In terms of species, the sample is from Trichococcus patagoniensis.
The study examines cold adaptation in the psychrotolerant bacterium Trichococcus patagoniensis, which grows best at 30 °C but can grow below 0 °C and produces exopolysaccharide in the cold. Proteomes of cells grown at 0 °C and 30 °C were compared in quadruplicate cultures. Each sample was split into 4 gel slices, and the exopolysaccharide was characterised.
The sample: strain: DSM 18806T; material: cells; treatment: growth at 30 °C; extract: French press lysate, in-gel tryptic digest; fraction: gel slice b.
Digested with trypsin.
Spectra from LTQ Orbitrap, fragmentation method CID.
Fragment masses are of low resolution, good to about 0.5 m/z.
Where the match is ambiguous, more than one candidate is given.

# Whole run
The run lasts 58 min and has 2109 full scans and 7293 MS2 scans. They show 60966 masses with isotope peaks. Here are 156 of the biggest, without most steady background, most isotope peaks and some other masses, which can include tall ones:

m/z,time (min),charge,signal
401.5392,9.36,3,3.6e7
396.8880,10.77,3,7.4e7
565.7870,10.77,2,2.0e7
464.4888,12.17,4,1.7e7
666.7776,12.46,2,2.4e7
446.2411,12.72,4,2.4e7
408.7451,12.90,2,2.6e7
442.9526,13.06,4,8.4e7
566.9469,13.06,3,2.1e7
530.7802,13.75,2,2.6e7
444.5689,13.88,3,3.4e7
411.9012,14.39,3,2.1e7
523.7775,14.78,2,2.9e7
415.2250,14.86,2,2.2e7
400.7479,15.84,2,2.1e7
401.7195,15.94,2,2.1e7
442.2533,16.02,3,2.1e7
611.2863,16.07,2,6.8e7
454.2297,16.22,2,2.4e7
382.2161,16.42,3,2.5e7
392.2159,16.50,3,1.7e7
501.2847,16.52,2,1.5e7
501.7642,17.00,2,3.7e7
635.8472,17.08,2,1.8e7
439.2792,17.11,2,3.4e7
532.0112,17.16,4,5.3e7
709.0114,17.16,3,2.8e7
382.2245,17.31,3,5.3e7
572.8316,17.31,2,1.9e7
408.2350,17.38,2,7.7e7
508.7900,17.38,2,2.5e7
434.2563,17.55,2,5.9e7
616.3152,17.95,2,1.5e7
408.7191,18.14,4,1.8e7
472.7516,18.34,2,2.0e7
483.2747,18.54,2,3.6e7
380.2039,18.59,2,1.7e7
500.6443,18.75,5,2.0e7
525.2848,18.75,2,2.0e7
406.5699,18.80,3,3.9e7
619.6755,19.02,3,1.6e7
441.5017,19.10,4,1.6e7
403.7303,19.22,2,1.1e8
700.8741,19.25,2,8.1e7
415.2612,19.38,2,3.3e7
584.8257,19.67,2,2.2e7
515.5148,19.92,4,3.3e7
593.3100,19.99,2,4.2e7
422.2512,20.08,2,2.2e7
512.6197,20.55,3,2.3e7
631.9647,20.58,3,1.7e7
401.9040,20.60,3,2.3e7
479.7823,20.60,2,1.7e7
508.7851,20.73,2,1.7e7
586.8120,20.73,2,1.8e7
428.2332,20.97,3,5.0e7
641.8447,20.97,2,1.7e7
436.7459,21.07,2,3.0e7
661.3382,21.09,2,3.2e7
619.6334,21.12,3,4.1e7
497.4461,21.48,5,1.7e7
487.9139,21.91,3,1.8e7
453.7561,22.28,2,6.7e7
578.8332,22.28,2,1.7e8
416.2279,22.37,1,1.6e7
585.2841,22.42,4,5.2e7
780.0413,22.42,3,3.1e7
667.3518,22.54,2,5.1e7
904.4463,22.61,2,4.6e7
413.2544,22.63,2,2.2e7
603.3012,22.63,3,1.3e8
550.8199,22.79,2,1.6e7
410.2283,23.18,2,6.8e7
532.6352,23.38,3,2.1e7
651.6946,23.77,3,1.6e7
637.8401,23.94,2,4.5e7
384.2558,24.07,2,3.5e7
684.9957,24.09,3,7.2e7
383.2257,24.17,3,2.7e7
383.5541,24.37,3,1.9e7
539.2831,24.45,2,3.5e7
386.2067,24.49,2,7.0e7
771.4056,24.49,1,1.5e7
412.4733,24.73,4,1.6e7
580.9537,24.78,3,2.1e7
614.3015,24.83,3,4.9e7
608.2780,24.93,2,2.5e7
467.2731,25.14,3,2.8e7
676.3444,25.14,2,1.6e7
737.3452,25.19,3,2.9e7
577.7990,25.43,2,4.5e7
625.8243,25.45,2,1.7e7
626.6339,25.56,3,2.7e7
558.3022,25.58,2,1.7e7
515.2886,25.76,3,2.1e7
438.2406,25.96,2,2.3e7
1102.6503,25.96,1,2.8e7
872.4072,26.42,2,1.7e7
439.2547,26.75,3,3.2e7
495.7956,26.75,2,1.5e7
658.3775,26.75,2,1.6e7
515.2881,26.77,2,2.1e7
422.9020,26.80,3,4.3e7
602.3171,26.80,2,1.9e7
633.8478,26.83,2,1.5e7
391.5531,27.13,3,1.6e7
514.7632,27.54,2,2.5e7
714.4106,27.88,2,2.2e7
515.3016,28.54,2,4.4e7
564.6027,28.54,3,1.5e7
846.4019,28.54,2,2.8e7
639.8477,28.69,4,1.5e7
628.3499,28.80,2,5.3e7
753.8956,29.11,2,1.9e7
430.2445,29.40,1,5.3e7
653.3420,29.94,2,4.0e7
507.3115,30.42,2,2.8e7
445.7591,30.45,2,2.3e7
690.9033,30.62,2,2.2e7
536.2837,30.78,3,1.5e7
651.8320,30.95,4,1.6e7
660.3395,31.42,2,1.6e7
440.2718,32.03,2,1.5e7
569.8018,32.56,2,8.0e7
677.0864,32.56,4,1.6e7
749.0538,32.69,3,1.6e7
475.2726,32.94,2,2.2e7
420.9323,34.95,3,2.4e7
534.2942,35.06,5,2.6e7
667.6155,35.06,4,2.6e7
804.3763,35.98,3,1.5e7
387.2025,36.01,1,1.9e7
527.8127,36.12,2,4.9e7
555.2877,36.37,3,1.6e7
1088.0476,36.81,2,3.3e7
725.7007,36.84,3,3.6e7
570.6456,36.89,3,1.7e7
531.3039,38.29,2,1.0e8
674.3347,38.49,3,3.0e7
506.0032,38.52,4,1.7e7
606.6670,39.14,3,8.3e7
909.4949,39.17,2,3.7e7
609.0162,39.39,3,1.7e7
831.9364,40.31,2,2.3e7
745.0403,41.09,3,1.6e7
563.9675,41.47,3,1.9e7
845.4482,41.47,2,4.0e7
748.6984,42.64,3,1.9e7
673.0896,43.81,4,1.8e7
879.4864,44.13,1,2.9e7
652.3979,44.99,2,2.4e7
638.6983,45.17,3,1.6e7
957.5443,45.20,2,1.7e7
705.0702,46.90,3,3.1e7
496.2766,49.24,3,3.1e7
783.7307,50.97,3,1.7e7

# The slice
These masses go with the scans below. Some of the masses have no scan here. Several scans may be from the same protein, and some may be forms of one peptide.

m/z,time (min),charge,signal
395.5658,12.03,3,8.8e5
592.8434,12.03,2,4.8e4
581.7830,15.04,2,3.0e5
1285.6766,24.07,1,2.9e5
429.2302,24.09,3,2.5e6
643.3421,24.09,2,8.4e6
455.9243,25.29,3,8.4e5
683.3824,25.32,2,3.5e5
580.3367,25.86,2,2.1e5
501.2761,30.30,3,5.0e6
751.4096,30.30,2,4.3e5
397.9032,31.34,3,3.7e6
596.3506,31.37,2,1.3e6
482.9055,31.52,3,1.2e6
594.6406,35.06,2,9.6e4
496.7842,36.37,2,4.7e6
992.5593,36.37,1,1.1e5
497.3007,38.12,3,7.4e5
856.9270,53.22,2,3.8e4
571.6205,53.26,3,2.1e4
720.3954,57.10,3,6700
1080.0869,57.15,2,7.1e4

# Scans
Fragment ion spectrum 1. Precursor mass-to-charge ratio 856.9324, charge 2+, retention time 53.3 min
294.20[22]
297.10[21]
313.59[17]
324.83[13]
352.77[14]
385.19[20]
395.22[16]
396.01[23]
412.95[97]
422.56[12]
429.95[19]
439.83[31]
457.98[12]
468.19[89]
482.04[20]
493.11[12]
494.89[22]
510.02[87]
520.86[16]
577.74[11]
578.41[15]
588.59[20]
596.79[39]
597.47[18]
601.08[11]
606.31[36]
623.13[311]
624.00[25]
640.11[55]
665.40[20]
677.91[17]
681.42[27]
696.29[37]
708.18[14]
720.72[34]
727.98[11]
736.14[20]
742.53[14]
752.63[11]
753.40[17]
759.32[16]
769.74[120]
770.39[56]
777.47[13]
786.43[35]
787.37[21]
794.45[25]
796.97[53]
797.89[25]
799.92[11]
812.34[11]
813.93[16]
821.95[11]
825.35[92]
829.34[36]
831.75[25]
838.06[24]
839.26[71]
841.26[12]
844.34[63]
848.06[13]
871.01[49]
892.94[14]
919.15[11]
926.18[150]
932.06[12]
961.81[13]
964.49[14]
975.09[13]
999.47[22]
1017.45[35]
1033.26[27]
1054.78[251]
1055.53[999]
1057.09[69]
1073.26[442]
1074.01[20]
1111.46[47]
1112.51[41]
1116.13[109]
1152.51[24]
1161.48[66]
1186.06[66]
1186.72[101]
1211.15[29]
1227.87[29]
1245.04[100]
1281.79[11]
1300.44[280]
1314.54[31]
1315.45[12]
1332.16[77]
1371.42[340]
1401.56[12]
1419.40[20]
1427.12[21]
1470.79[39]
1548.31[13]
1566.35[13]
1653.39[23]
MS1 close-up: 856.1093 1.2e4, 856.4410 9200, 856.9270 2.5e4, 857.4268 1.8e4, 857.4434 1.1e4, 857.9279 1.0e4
Proposed sequence: AGNVANLFTEVESSFK, probability 99%
Source protein: N-acetyl-gamma-glutamyl-phosphate reductase (argC, A0A2T5IIP9)
Marked peaks: 396.01 = b5-NH3+; 412.95 = b5+; 468.19 = y4+; 510.02 = b6-NH3+; 623.13 = b7-NH3+; 624.00 = b7-NH3+ iso1; 640.11 = b7+; 825.35 = y7+; 926.18 = y8+; 1073.26 = y9+; 1300.44 = y11+; 1314.54 = b13-H2O+; 1371.42 = y12+; 1419.40 = b14+

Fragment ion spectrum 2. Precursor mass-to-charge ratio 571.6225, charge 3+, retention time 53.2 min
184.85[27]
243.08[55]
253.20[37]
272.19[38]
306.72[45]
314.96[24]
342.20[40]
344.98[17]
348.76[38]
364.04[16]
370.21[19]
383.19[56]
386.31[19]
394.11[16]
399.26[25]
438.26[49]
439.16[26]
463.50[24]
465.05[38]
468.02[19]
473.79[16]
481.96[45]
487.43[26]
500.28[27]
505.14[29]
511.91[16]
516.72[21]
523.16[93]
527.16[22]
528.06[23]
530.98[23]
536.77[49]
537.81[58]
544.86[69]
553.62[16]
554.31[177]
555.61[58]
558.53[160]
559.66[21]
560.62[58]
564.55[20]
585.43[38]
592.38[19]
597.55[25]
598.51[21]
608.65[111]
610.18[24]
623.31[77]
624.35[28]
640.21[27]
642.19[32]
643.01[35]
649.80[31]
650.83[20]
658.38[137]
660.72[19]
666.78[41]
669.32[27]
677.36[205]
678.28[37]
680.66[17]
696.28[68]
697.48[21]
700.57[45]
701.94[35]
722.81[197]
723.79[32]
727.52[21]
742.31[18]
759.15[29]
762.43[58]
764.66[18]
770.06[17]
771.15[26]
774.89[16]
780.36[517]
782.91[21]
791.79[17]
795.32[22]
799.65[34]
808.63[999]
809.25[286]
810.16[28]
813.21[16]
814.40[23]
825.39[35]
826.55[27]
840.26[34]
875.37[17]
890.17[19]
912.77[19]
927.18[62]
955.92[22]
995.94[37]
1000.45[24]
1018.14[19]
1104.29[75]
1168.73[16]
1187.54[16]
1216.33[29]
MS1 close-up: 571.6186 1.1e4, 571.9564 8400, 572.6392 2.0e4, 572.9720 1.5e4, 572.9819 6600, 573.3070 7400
Proposed sequence: AGNVANLFTEVESSFK, probability 99%
Source protein: N-acetyl-gamma-glutamyl-phosphate reductase (argC, A0A2T5IIP9)
Marked peaks: 243.08 = b3+; 342.20 = b4+; 527.16 = b6+; 558.53 = b11++; 640.21 = b7+; 677.36 = y12-H2O++; 696.28 = y6+; 697.48 = y6+ iso1; 825.39 = y7+

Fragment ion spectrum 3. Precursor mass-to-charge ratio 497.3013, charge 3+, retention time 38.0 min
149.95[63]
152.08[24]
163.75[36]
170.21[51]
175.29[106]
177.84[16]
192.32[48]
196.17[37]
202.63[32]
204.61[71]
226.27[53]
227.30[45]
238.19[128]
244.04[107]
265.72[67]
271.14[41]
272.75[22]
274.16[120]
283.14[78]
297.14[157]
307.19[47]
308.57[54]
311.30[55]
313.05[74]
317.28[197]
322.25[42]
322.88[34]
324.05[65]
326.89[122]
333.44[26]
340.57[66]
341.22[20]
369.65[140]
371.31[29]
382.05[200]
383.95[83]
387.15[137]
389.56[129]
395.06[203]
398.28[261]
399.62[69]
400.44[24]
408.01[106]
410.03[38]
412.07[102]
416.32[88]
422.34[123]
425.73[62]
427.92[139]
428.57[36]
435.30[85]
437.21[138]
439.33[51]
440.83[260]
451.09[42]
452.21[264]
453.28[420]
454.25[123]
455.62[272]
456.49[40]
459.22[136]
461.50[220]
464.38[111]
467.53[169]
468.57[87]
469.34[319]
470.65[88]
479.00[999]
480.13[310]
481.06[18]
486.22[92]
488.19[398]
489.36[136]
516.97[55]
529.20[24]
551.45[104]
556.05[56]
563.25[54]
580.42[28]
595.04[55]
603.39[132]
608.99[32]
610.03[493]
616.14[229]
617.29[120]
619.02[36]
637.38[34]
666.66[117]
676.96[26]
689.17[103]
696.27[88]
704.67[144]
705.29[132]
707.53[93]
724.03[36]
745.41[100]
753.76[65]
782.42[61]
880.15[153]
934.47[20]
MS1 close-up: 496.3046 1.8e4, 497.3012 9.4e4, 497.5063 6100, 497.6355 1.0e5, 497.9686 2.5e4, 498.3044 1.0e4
Proposed sequence: NIVIGLGGPIQGVPR, probability 80%
Source protein: Formate--tetrahydrofolate ligase (fhs, A0A2T5IKT3), if the peptide is right
Marked peaks: 326.89 = b3+; 383.95 = y7++; 410.03 = y4-H2O+; 412.07 = y8++ or a4+; 427.92 = y4+; 440.83 = y9++; 467.53 = b10++; 479.00 = b5-H2O+; 480.13 = b5-H2O+ iso1; 556.05 = y5+; 610.03 = b6+ or b13++; 724.03 = b8+; 880.15 = y9+; 934.47 = b10+

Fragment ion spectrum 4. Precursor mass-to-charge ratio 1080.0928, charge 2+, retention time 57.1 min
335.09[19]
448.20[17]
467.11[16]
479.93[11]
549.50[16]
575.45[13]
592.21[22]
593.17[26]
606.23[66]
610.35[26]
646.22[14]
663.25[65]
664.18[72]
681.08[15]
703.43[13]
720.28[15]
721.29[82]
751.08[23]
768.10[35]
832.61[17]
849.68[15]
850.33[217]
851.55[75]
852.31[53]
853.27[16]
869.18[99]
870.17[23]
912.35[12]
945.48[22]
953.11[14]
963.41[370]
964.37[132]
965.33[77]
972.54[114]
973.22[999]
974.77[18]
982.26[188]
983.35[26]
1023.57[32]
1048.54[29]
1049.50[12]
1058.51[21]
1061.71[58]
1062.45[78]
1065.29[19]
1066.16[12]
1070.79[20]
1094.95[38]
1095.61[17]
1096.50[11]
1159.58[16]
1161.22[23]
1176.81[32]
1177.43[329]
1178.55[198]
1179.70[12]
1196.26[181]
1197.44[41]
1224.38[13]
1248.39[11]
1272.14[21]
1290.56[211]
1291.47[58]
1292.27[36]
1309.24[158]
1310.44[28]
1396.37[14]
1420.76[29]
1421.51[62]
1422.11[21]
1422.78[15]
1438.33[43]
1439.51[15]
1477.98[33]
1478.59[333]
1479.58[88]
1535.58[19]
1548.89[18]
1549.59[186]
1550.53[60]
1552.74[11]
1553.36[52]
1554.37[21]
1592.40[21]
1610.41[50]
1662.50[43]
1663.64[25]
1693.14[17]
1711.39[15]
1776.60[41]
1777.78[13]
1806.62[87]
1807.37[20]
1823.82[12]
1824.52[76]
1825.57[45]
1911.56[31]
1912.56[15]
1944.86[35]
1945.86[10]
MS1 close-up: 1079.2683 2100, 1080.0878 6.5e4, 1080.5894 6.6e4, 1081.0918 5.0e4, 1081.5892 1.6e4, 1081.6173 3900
Proposed sequence: LTPANLAGMITLIEDGTISTK, probability 99%
Source protein: Aspartyl/glutamyl-tRNA(Asn/Gln) amidotransferase subunit B (gatB, A0A2T5IMB8)
Marked peaks: 592.21 = b6-H2O+; 593.17 = b6-NH3+; 606.23 = y6+; 610.35 = b6+; 663.25 = b7-H2O+; 664.18 = b7-NH3+; 721.29 = y7+ or b8-NH3+; 850.33 = y8+; 869.18 = b9+; 870.17 = b9+ iso1; 963.41 = y9+; 973.22 = y19++; 982.26 = b10+; 983.35 = b10+ iso1; 1023.57 = y20++; 1058.51 = y10-H2O+; 1177.43 = y11+; 1196.26 = b12+; 1197.44 = b12+ iso1; 1290.56 = y12+; 1420.76 = b14-H2O+; 1478.59 = y14+; 1479.58 = y14+ iso1; 1549.59 = y15+; 1550.53 = y15+ iso1; 1776.60 = y17+; 1777.78 = y17+ iso1; 1806.62 = b18-H2O+; 1944.86 = y19+; 1945.86 = y19+ iso1

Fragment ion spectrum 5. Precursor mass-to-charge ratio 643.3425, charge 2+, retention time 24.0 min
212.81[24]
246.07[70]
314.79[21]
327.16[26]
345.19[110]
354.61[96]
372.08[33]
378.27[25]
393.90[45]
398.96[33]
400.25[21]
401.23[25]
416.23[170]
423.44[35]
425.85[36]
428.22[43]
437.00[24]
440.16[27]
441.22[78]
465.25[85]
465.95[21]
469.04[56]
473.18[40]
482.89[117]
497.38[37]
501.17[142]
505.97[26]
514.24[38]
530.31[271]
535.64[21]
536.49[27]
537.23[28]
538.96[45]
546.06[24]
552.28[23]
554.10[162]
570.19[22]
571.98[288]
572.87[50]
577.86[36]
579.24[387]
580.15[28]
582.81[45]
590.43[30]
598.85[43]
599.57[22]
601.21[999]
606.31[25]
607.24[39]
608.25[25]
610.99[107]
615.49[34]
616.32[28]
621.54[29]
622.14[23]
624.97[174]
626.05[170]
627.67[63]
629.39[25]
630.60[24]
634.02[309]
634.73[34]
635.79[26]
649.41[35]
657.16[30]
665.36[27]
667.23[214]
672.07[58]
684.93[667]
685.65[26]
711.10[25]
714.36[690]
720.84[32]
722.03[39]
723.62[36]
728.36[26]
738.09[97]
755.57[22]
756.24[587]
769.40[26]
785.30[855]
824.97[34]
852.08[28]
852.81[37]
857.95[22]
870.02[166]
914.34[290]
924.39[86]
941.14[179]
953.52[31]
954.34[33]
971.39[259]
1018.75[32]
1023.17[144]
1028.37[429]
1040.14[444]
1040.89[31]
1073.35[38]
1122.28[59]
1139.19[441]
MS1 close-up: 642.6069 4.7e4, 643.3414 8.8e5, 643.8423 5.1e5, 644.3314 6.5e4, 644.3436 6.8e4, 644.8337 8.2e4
Proposed sequence: GAEGGEALANAVVK, probability 99%
Source protein: Formate--tetrahydrofolate ligase (fhs, A0A2T5IKT3)
Marked peaks: 246.07 = y2+; 345.19 = y3+; 372.08 = b5+; 416.23 = y4+; 482.89 = b6-H2O+; 501.17 = b6+; 530.31 = y5+; 554.10 = b7-H2O+; 571.98 = b7+; 572.87 = b7+ iso1; 579.24 = y12++; 601.21 = y6+; 634.02 = prec-H2O++; 667.23 = b8-H2O+; 684.93 = b8+; 714.36 = y7+; 738.09 = b9-H2O+; 756.24 = b9+; 785.30 = y8+; 870.02 = b10+; 914.34 = y9+; 941.14 = b11+; 954.34 = y10-NH3+; 971.39 = y10+; 1023.17 = b12-NH3+; 1028.37 = y11+; 1040.14 = b12+; 1122.28 = b13-NH3+; 1139.19 = b13+

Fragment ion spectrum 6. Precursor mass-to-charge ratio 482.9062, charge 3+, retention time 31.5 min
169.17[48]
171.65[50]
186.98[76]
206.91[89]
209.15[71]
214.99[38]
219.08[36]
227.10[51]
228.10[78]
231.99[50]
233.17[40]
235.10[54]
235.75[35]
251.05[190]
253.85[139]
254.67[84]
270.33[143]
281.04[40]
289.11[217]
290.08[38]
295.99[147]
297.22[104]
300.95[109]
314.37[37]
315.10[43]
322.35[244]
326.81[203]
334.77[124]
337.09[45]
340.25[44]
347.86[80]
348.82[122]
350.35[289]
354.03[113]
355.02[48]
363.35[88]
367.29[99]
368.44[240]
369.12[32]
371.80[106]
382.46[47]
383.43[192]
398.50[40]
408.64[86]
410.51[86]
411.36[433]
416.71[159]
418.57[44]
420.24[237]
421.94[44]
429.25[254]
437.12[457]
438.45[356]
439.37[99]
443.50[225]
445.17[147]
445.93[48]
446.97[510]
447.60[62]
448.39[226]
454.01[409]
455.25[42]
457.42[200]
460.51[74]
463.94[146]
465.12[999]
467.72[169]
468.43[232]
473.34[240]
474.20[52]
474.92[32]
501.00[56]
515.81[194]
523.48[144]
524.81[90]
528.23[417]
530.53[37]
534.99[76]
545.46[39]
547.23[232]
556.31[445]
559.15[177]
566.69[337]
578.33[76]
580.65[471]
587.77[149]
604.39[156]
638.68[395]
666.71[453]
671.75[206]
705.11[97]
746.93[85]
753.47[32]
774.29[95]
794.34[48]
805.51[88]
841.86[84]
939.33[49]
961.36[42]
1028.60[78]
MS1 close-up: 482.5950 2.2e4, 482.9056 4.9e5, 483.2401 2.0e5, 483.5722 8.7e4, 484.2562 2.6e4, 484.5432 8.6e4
Proposed sequence: NGWDRLPVC[Carbamidomethyl]MAK, probability 55%
Source protein: Formate--tetrahydrofolate ligase (fhs, A0A2T5IKT3), if the peptide is right
Marked peaks: 371.80 = b6++; 411.36 = b7-H2O++; 420.24 = b7++; 445.17 = y11+++ or a4+; 473.34 = b4+; 474.20 = b4+ iso1; 545.46 = y9++; 638.68 = y10++; 666.71 = y11++

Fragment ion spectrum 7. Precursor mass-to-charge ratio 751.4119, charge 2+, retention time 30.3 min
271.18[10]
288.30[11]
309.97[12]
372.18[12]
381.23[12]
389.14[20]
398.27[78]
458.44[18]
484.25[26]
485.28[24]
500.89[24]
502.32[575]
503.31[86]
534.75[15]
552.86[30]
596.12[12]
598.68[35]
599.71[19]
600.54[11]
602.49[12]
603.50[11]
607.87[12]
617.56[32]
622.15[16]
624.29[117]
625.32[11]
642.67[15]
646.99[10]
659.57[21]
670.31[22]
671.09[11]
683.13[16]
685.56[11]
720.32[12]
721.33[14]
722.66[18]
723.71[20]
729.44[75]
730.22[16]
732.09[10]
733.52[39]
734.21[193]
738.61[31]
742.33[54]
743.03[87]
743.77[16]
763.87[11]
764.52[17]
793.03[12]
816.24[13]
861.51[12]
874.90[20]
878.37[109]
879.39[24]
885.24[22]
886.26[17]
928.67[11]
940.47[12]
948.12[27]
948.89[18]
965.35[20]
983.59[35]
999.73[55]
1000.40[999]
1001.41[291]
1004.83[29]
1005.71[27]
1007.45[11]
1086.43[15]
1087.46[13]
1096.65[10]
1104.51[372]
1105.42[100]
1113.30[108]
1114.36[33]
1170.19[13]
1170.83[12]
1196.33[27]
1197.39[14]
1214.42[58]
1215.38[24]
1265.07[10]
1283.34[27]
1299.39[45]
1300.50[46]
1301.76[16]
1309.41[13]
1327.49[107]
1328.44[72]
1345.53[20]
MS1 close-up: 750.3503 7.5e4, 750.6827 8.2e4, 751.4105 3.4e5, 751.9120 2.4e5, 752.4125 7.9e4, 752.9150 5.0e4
Proposed sequence: AIGRPENFDITIR, probability 99%
Source protein: Formate--tetrahydrofolate ligase (fhs, A0A2T5IKT3)
Marked peaks: 389.14 = y3+; 398.27 = b4+; 484.25 = y4-H2O+; 502.32 = y4+; 503.31 = y4+ iso1; 552.86 = y9++; 624.29 = b6+; 625.32 = b6+ iso1; 659.57 = y11++; 742.33 = prec-H2O++; 878.37 = y7+; 879.39 = y7+ iso1; 885.24 = b8+; 1000.40 = b9+; 1001.41 = b9+ iso1; 1104.51 = y9+; 1105.42 = y9+ iso1; 1113.30 = b10+; 1114.36 = b10+ iso1; 1214.42 = b11+; 1215.38 = b11+ iso1; 1300.50 = y11-NH3+; 1327.49 = b12+; 1328.44 = b12+ iso1

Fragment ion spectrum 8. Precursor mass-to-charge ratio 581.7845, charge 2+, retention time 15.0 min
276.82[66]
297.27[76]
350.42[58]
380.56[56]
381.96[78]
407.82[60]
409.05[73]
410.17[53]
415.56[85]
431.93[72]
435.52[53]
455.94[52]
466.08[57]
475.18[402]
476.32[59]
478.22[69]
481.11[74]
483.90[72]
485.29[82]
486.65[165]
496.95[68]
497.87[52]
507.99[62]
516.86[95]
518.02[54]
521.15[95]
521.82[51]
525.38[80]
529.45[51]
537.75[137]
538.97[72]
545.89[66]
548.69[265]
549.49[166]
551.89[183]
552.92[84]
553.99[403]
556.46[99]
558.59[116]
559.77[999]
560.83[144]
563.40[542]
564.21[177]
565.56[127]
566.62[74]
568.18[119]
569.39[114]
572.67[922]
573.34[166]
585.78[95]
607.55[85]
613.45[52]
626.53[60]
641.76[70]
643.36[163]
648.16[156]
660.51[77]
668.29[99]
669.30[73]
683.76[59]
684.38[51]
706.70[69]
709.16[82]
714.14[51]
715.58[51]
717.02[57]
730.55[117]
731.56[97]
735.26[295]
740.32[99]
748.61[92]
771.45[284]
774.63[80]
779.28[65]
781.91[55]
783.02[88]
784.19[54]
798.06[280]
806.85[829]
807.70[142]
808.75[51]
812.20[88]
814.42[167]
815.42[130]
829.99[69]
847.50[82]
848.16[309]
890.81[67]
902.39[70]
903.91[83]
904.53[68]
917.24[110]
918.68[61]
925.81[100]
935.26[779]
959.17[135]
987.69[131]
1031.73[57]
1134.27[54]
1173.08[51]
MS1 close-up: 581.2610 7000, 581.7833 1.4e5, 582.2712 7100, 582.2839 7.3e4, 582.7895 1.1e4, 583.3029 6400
Proposed sequence: INSLSEEADGK, probability 99%
Source protein: Formate--tetrahydrofolate ligase (fhs, A0A2T5IKT3)
Marked peaks: 572.67 = prec-H2O++; 648.16 = y6+; 735.26 = y7+; 848.16 = y8+; 917.24 = y9-H2O+; 935.26 = y9+; 959.17 = b9+

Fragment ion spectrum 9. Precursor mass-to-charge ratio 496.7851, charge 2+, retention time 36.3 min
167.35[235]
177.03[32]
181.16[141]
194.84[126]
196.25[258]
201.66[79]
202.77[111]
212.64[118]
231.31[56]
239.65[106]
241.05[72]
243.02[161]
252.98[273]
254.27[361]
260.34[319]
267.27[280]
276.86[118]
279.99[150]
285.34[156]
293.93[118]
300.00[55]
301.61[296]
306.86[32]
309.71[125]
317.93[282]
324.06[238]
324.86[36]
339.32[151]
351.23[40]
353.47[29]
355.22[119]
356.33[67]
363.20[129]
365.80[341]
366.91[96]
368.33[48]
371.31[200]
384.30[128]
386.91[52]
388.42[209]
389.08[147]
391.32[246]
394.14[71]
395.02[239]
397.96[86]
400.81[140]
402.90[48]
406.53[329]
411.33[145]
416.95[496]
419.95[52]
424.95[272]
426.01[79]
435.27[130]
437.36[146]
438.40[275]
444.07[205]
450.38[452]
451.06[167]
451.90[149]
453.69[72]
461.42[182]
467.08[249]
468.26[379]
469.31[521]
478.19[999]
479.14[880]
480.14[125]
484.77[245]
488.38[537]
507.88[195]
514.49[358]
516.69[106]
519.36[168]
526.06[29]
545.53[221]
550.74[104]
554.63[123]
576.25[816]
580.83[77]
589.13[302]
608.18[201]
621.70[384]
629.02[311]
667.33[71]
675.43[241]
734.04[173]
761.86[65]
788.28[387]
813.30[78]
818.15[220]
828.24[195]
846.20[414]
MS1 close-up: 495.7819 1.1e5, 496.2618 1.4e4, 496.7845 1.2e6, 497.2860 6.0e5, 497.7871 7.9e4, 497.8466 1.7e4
Proposed sequence: GFLVGQIMK, probability 95%
Source protein: Aspartyl/glutamyl-tRNA(Asn/Gln) amidotransferase subunit B (gatB, A0A2T5IMB8)
Marked peaks: 177.03 = a2+; 300.00 = b3-H2O+; 317.93 = b3+; 416.95 = b4+; 468.26 = y8++; 576.25 = y5+; 788.28 = y7+; 828.24 = b8-H2O+; 846.20 = b8+

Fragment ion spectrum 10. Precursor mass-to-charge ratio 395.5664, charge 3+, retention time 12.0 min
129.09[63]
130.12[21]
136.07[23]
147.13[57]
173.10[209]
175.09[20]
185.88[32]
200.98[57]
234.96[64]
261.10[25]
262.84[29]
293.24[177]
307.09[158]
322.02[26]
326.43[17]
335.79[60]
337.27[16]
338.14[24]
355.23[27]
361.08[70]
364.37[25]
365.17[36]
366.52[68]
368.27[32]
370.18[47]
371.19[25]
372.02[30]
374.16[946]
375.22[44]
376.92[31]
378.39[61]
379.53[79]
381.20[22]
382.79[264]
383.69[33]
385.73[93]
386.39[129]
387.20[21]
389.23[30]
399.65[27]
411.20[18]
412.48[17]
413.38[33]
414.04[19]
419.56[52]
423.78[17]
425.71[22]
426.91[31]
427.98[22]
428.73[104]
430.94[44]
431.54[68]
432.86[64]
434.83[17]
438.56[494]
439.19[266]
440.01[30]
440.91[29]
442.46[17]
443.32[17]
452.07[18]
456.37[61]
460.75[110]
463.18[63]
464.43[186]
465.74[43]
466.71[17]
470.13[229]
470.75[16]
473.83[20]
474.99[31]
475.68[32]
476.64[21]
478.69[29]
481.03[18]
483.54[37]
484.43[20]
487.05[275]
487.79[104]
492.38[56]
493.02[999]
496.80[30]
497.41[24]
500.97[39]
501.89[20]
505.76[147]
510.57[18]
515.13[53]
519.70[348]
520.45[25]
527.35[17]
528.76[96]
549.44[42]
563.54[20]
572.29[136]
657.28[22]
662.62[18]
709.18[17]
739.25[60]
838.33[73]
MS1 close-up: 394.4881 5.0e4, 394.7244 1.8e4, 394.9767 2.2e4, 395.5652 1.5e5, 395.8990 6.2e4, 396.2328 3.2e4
Proposed sequence: SLKM[Oxidation]HGGVLVK, probability 99%
Source protein: Formate--tetrahydrofolate ligase (fhs, A0A2T5IKT3)
Marked peaks: 147.13 = y1+; 173.10 = a2+; 307.09 = b5++; 428.73 = y8++; 470.13 = b9++; 493.02 = y9++; 519.70 = b10++; 572.29 = y6+

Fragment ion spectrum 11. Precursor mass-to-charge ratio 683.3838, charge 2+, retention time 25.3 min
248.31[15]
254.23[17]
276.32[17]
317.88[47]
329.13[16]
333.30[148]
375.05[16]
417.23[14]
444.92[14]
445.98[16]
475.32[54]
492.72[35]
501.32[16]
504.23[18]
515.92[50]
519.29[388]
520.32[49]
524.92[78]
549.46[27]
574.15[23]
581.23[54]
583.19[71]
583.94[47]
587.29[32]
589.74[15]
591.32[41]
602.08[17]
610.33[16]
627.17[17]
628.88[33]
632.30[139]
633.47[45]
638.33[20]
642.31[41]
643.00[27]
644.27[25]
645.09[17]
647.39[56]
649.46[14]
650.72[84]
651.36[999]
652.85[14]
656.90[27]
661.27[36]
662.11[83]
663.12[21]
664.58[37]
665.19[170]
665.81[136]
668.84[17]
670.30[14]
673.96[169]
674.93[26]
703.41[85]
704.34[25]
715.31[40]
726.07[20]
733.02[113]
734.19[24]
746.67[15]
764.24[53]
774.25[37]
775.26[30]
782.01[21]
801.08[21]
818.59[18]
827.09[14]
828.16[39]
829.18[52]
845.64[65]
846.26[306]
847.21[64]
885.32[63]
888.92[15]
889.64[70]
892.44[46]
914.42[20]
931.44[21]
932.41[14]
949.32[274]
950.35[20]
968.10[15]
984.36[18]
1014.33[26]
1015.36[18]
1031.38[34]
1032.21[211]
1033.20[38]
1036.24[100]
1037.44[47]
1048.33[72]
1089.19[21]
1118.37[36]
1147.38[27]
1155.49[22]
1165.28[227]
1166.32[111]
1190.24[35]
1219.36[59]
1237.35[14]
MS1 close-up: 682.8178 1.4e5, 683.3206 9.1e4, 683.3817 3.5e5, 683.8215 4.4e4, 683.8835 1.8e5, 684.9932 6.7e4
Relative to scan 9, the neutral mass is about 373.20 Da heavier. Shared peaks include that scan's b3+. Moved by the same mass: scan 9's b8+ to 1219.36 (b11+ here), y5+ to 949.32 (y8+ here).
Proposed sequence: GFLVGQIM[Oxidation]KQTK, probability 99%
Source protein: Aspartyl/glutamyl-tRNA(Asn/Gln) amidotransferase subunit B (gatB, A0A2T5IMB8)
Marked peaks: 317.88 = b3+; 651.36 = y5+; 673.96 = prec-H2O++; 715.31 = b7+; 764.24 = y6+; 892.44 = y7+; 931.44 = y8-H2O+; 932.41 = y8-H2O+ iso1; 949.32 = y8+; 950.35 = y8+ iso1; 1031.38 = y9-NH3+; 1048.33 = y9+; 1118.37 = b10+; 1219.36 = b11+

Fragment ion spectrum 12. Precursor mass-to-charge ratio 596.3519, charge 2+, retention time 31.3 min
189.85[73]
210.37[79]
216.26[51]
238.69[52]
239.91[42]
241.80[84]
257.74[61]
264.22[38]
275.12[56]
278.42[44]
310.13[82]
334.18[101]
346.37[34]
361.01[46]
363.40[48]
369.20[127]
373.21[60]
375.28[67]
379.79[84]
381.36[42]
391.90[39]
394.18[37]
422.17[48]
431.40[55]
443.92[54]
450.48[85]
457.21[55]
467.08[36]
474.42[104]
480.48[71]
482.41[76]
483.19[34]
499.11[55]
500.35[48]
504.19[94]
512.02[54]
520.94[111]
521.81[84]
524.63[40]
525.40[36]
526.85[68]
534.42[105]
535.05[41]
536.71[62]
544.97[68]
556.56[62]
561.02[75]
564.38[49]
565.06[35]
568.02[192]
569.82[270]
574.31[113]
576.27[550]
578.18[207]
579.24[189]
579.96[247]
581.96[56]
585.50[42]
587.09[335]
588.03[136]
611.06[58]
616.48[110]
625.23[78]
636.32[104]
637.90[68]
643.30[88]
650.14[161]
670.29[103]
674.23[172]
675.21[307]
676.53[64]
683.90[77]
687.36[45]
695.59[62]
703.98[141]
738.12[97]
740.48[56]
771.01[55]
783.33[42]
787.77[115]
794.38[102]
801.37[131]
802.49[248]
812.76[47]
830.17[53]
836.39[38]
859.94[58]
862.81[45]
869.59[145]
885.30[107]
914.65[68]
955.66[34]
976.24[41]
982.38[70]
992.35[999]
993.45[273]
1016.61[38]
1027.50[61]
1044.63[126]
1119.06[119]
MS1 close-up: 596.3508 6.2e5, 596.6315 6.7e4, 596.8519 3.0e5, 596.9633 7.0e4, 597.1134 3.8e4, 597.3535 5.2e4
Proposed sequence: AKGFLVGQIMK, probability 99%
Source protein: Aspartyl/glutamyl-tRNA(Asn/Gln) amidotransferase subunit B (gatB, A0A2T5IMB8)
Marked peaks: 373.21 = y3-H2O+; 576.27 = y5+; 587.09 = prec-H2O++; 616.48 = b6+; 675.21 = y6+; 783.33 = b8-H2O+; 801.37 = b8+; 992.35 = y9+; 993.45 = y9+ iso1; 1027.50 = b10-H2O+

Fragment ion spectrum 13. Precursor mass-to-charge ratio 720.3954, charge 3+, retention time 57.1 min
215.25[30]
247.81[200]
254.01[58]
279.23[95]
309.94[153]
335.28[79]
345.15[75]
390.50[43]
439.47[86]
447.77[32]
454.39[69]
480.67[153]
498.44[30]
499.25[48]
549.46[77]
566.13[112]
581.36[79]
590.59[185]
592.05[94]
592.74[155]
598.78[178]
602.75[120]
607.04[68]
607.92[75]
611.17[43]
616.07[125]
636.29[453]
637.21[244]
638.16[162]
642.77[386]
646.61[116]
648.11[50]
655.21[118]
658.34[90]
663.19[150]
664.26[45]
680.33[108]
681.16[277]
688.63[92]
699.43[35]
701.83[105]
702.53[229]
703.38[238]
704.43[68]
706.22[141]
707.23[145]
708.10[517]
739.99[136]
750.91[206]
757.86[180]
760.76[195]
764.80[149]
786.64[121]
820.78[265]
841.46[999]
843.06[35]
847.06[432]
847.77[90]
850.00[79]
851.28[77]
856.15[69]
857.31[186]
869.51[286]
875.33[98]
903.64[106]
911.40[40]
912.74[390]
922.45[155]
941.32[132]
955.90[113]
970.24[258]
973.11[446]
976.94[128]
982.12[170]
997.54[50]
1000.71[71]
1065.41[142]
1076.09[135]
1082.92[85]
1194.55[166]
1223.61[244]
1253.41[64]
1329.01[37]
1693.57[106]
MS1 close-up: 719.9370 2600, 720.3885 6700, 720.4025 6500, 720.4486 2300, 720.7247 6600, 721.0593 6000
The same neutral mass as scan 4, at another charge and at about the same time. Shared peaks include scan 4's b10+, y8+ and y19++.
Proposed sequence: LTPANLAGMITLIEDGTISTK, probability 90%
Source protein: Aspartyl/glutamyl-tRNA(Asn/Gln) amidotransferase subunit B (gatB, A0A2T5IMB8)
Marked peaks: 247.81 = y2+; 592.05 = b6-H2O+; 598.78 = b12++; 655.21 = b13++; 663.19 = b7-H2O+; 664.26 = b7-H2O+ iso1; 681.16 = b7+; 739.99 = y14++; 847.06 = b17-H2O++; 850.00 = y8+; 851.28 = b9-H2O+; 856.15 = b17++; 912.74 = b18++; 973.11 = y19++; 982.12 = b10+; 1065.41 = b11-H2O+; 1693.57 = b17-H2O+

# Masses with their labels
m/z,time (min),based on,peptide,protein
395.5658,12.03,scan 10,SLKM[Oxidation]HGGVLVK,fhs
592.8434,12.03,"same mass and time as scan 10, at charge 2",SLKM[Oxidation]HGGVLVK,fhs
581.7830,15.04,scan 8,INSLSEEADGK,fhs
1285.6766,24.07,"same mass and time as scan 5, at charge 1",GAEGGEALANAVVK,fhs
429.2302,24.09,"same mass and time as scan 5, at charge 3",GAEGGEALANAVVK,fhs
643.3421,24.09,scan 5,GAEGGEALANAVVK,fhs
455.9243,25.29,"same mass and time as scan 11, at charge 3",GFLVGQIM[Oxidation]KQTK,gatB
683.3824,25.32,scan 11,GFLVGQIM[Oxidation]KQTK,gatB
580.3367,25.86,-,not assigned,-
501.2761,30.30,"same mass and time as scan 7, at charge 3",AIGRPENFDITIR,fhs
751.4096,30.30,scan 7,AIGRPENFDITIR,fhs
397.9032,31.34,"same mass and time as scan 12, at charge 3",AKGFLVGQIMK,gatB
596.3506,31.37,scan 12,AKGFLVGQIMK,gatB
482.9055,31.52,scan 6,NGWDRLPVC[Carbamidomethyl]MAK (uncertain),"fhs, if the peptide is right"
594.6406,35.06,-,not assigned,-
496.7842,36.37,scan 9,GFLVGQIMK,gatB
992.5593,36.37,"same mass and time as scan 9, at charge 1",GFLVGQIMK,gatB
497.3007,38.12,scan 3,NIVIGLGGPIQGVPR (uncertain),"fhs, if the peptide is right"
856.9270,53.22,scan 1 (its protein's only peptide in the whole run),AGNVANLFTEVESSFK,argC (rests on one peptide)
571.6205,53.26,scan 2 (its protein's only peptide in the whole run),AGNVANLFTEVESSFK,argC (rests on one peptide)
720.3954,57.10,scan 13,LTPANLAGMITLIEDGTISTK,gatB
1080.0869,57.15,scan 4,LTPANLAGMITLIEDGTISTK,gatB

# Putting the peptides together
- Scans 4, 9, 11, 12 and 13: 4 peptides of Aspartyl/glutamyl-tRNA(Asn/Gln) amidotransferase subunit B (gatB, A0A2T5IMB8). These scans cover residues 365-385 and 444-457 of its 476 residues.
- Scans 5, 7, 8 and 10: 4 peptides of Formate--tetrahydrofolate ligase (fhs, A0A2T5IKT3). These scans cover residues 45-55, 333-343, 413-426 and 501-513 of its 558 residues. Scans 3 and 6 may belong here too.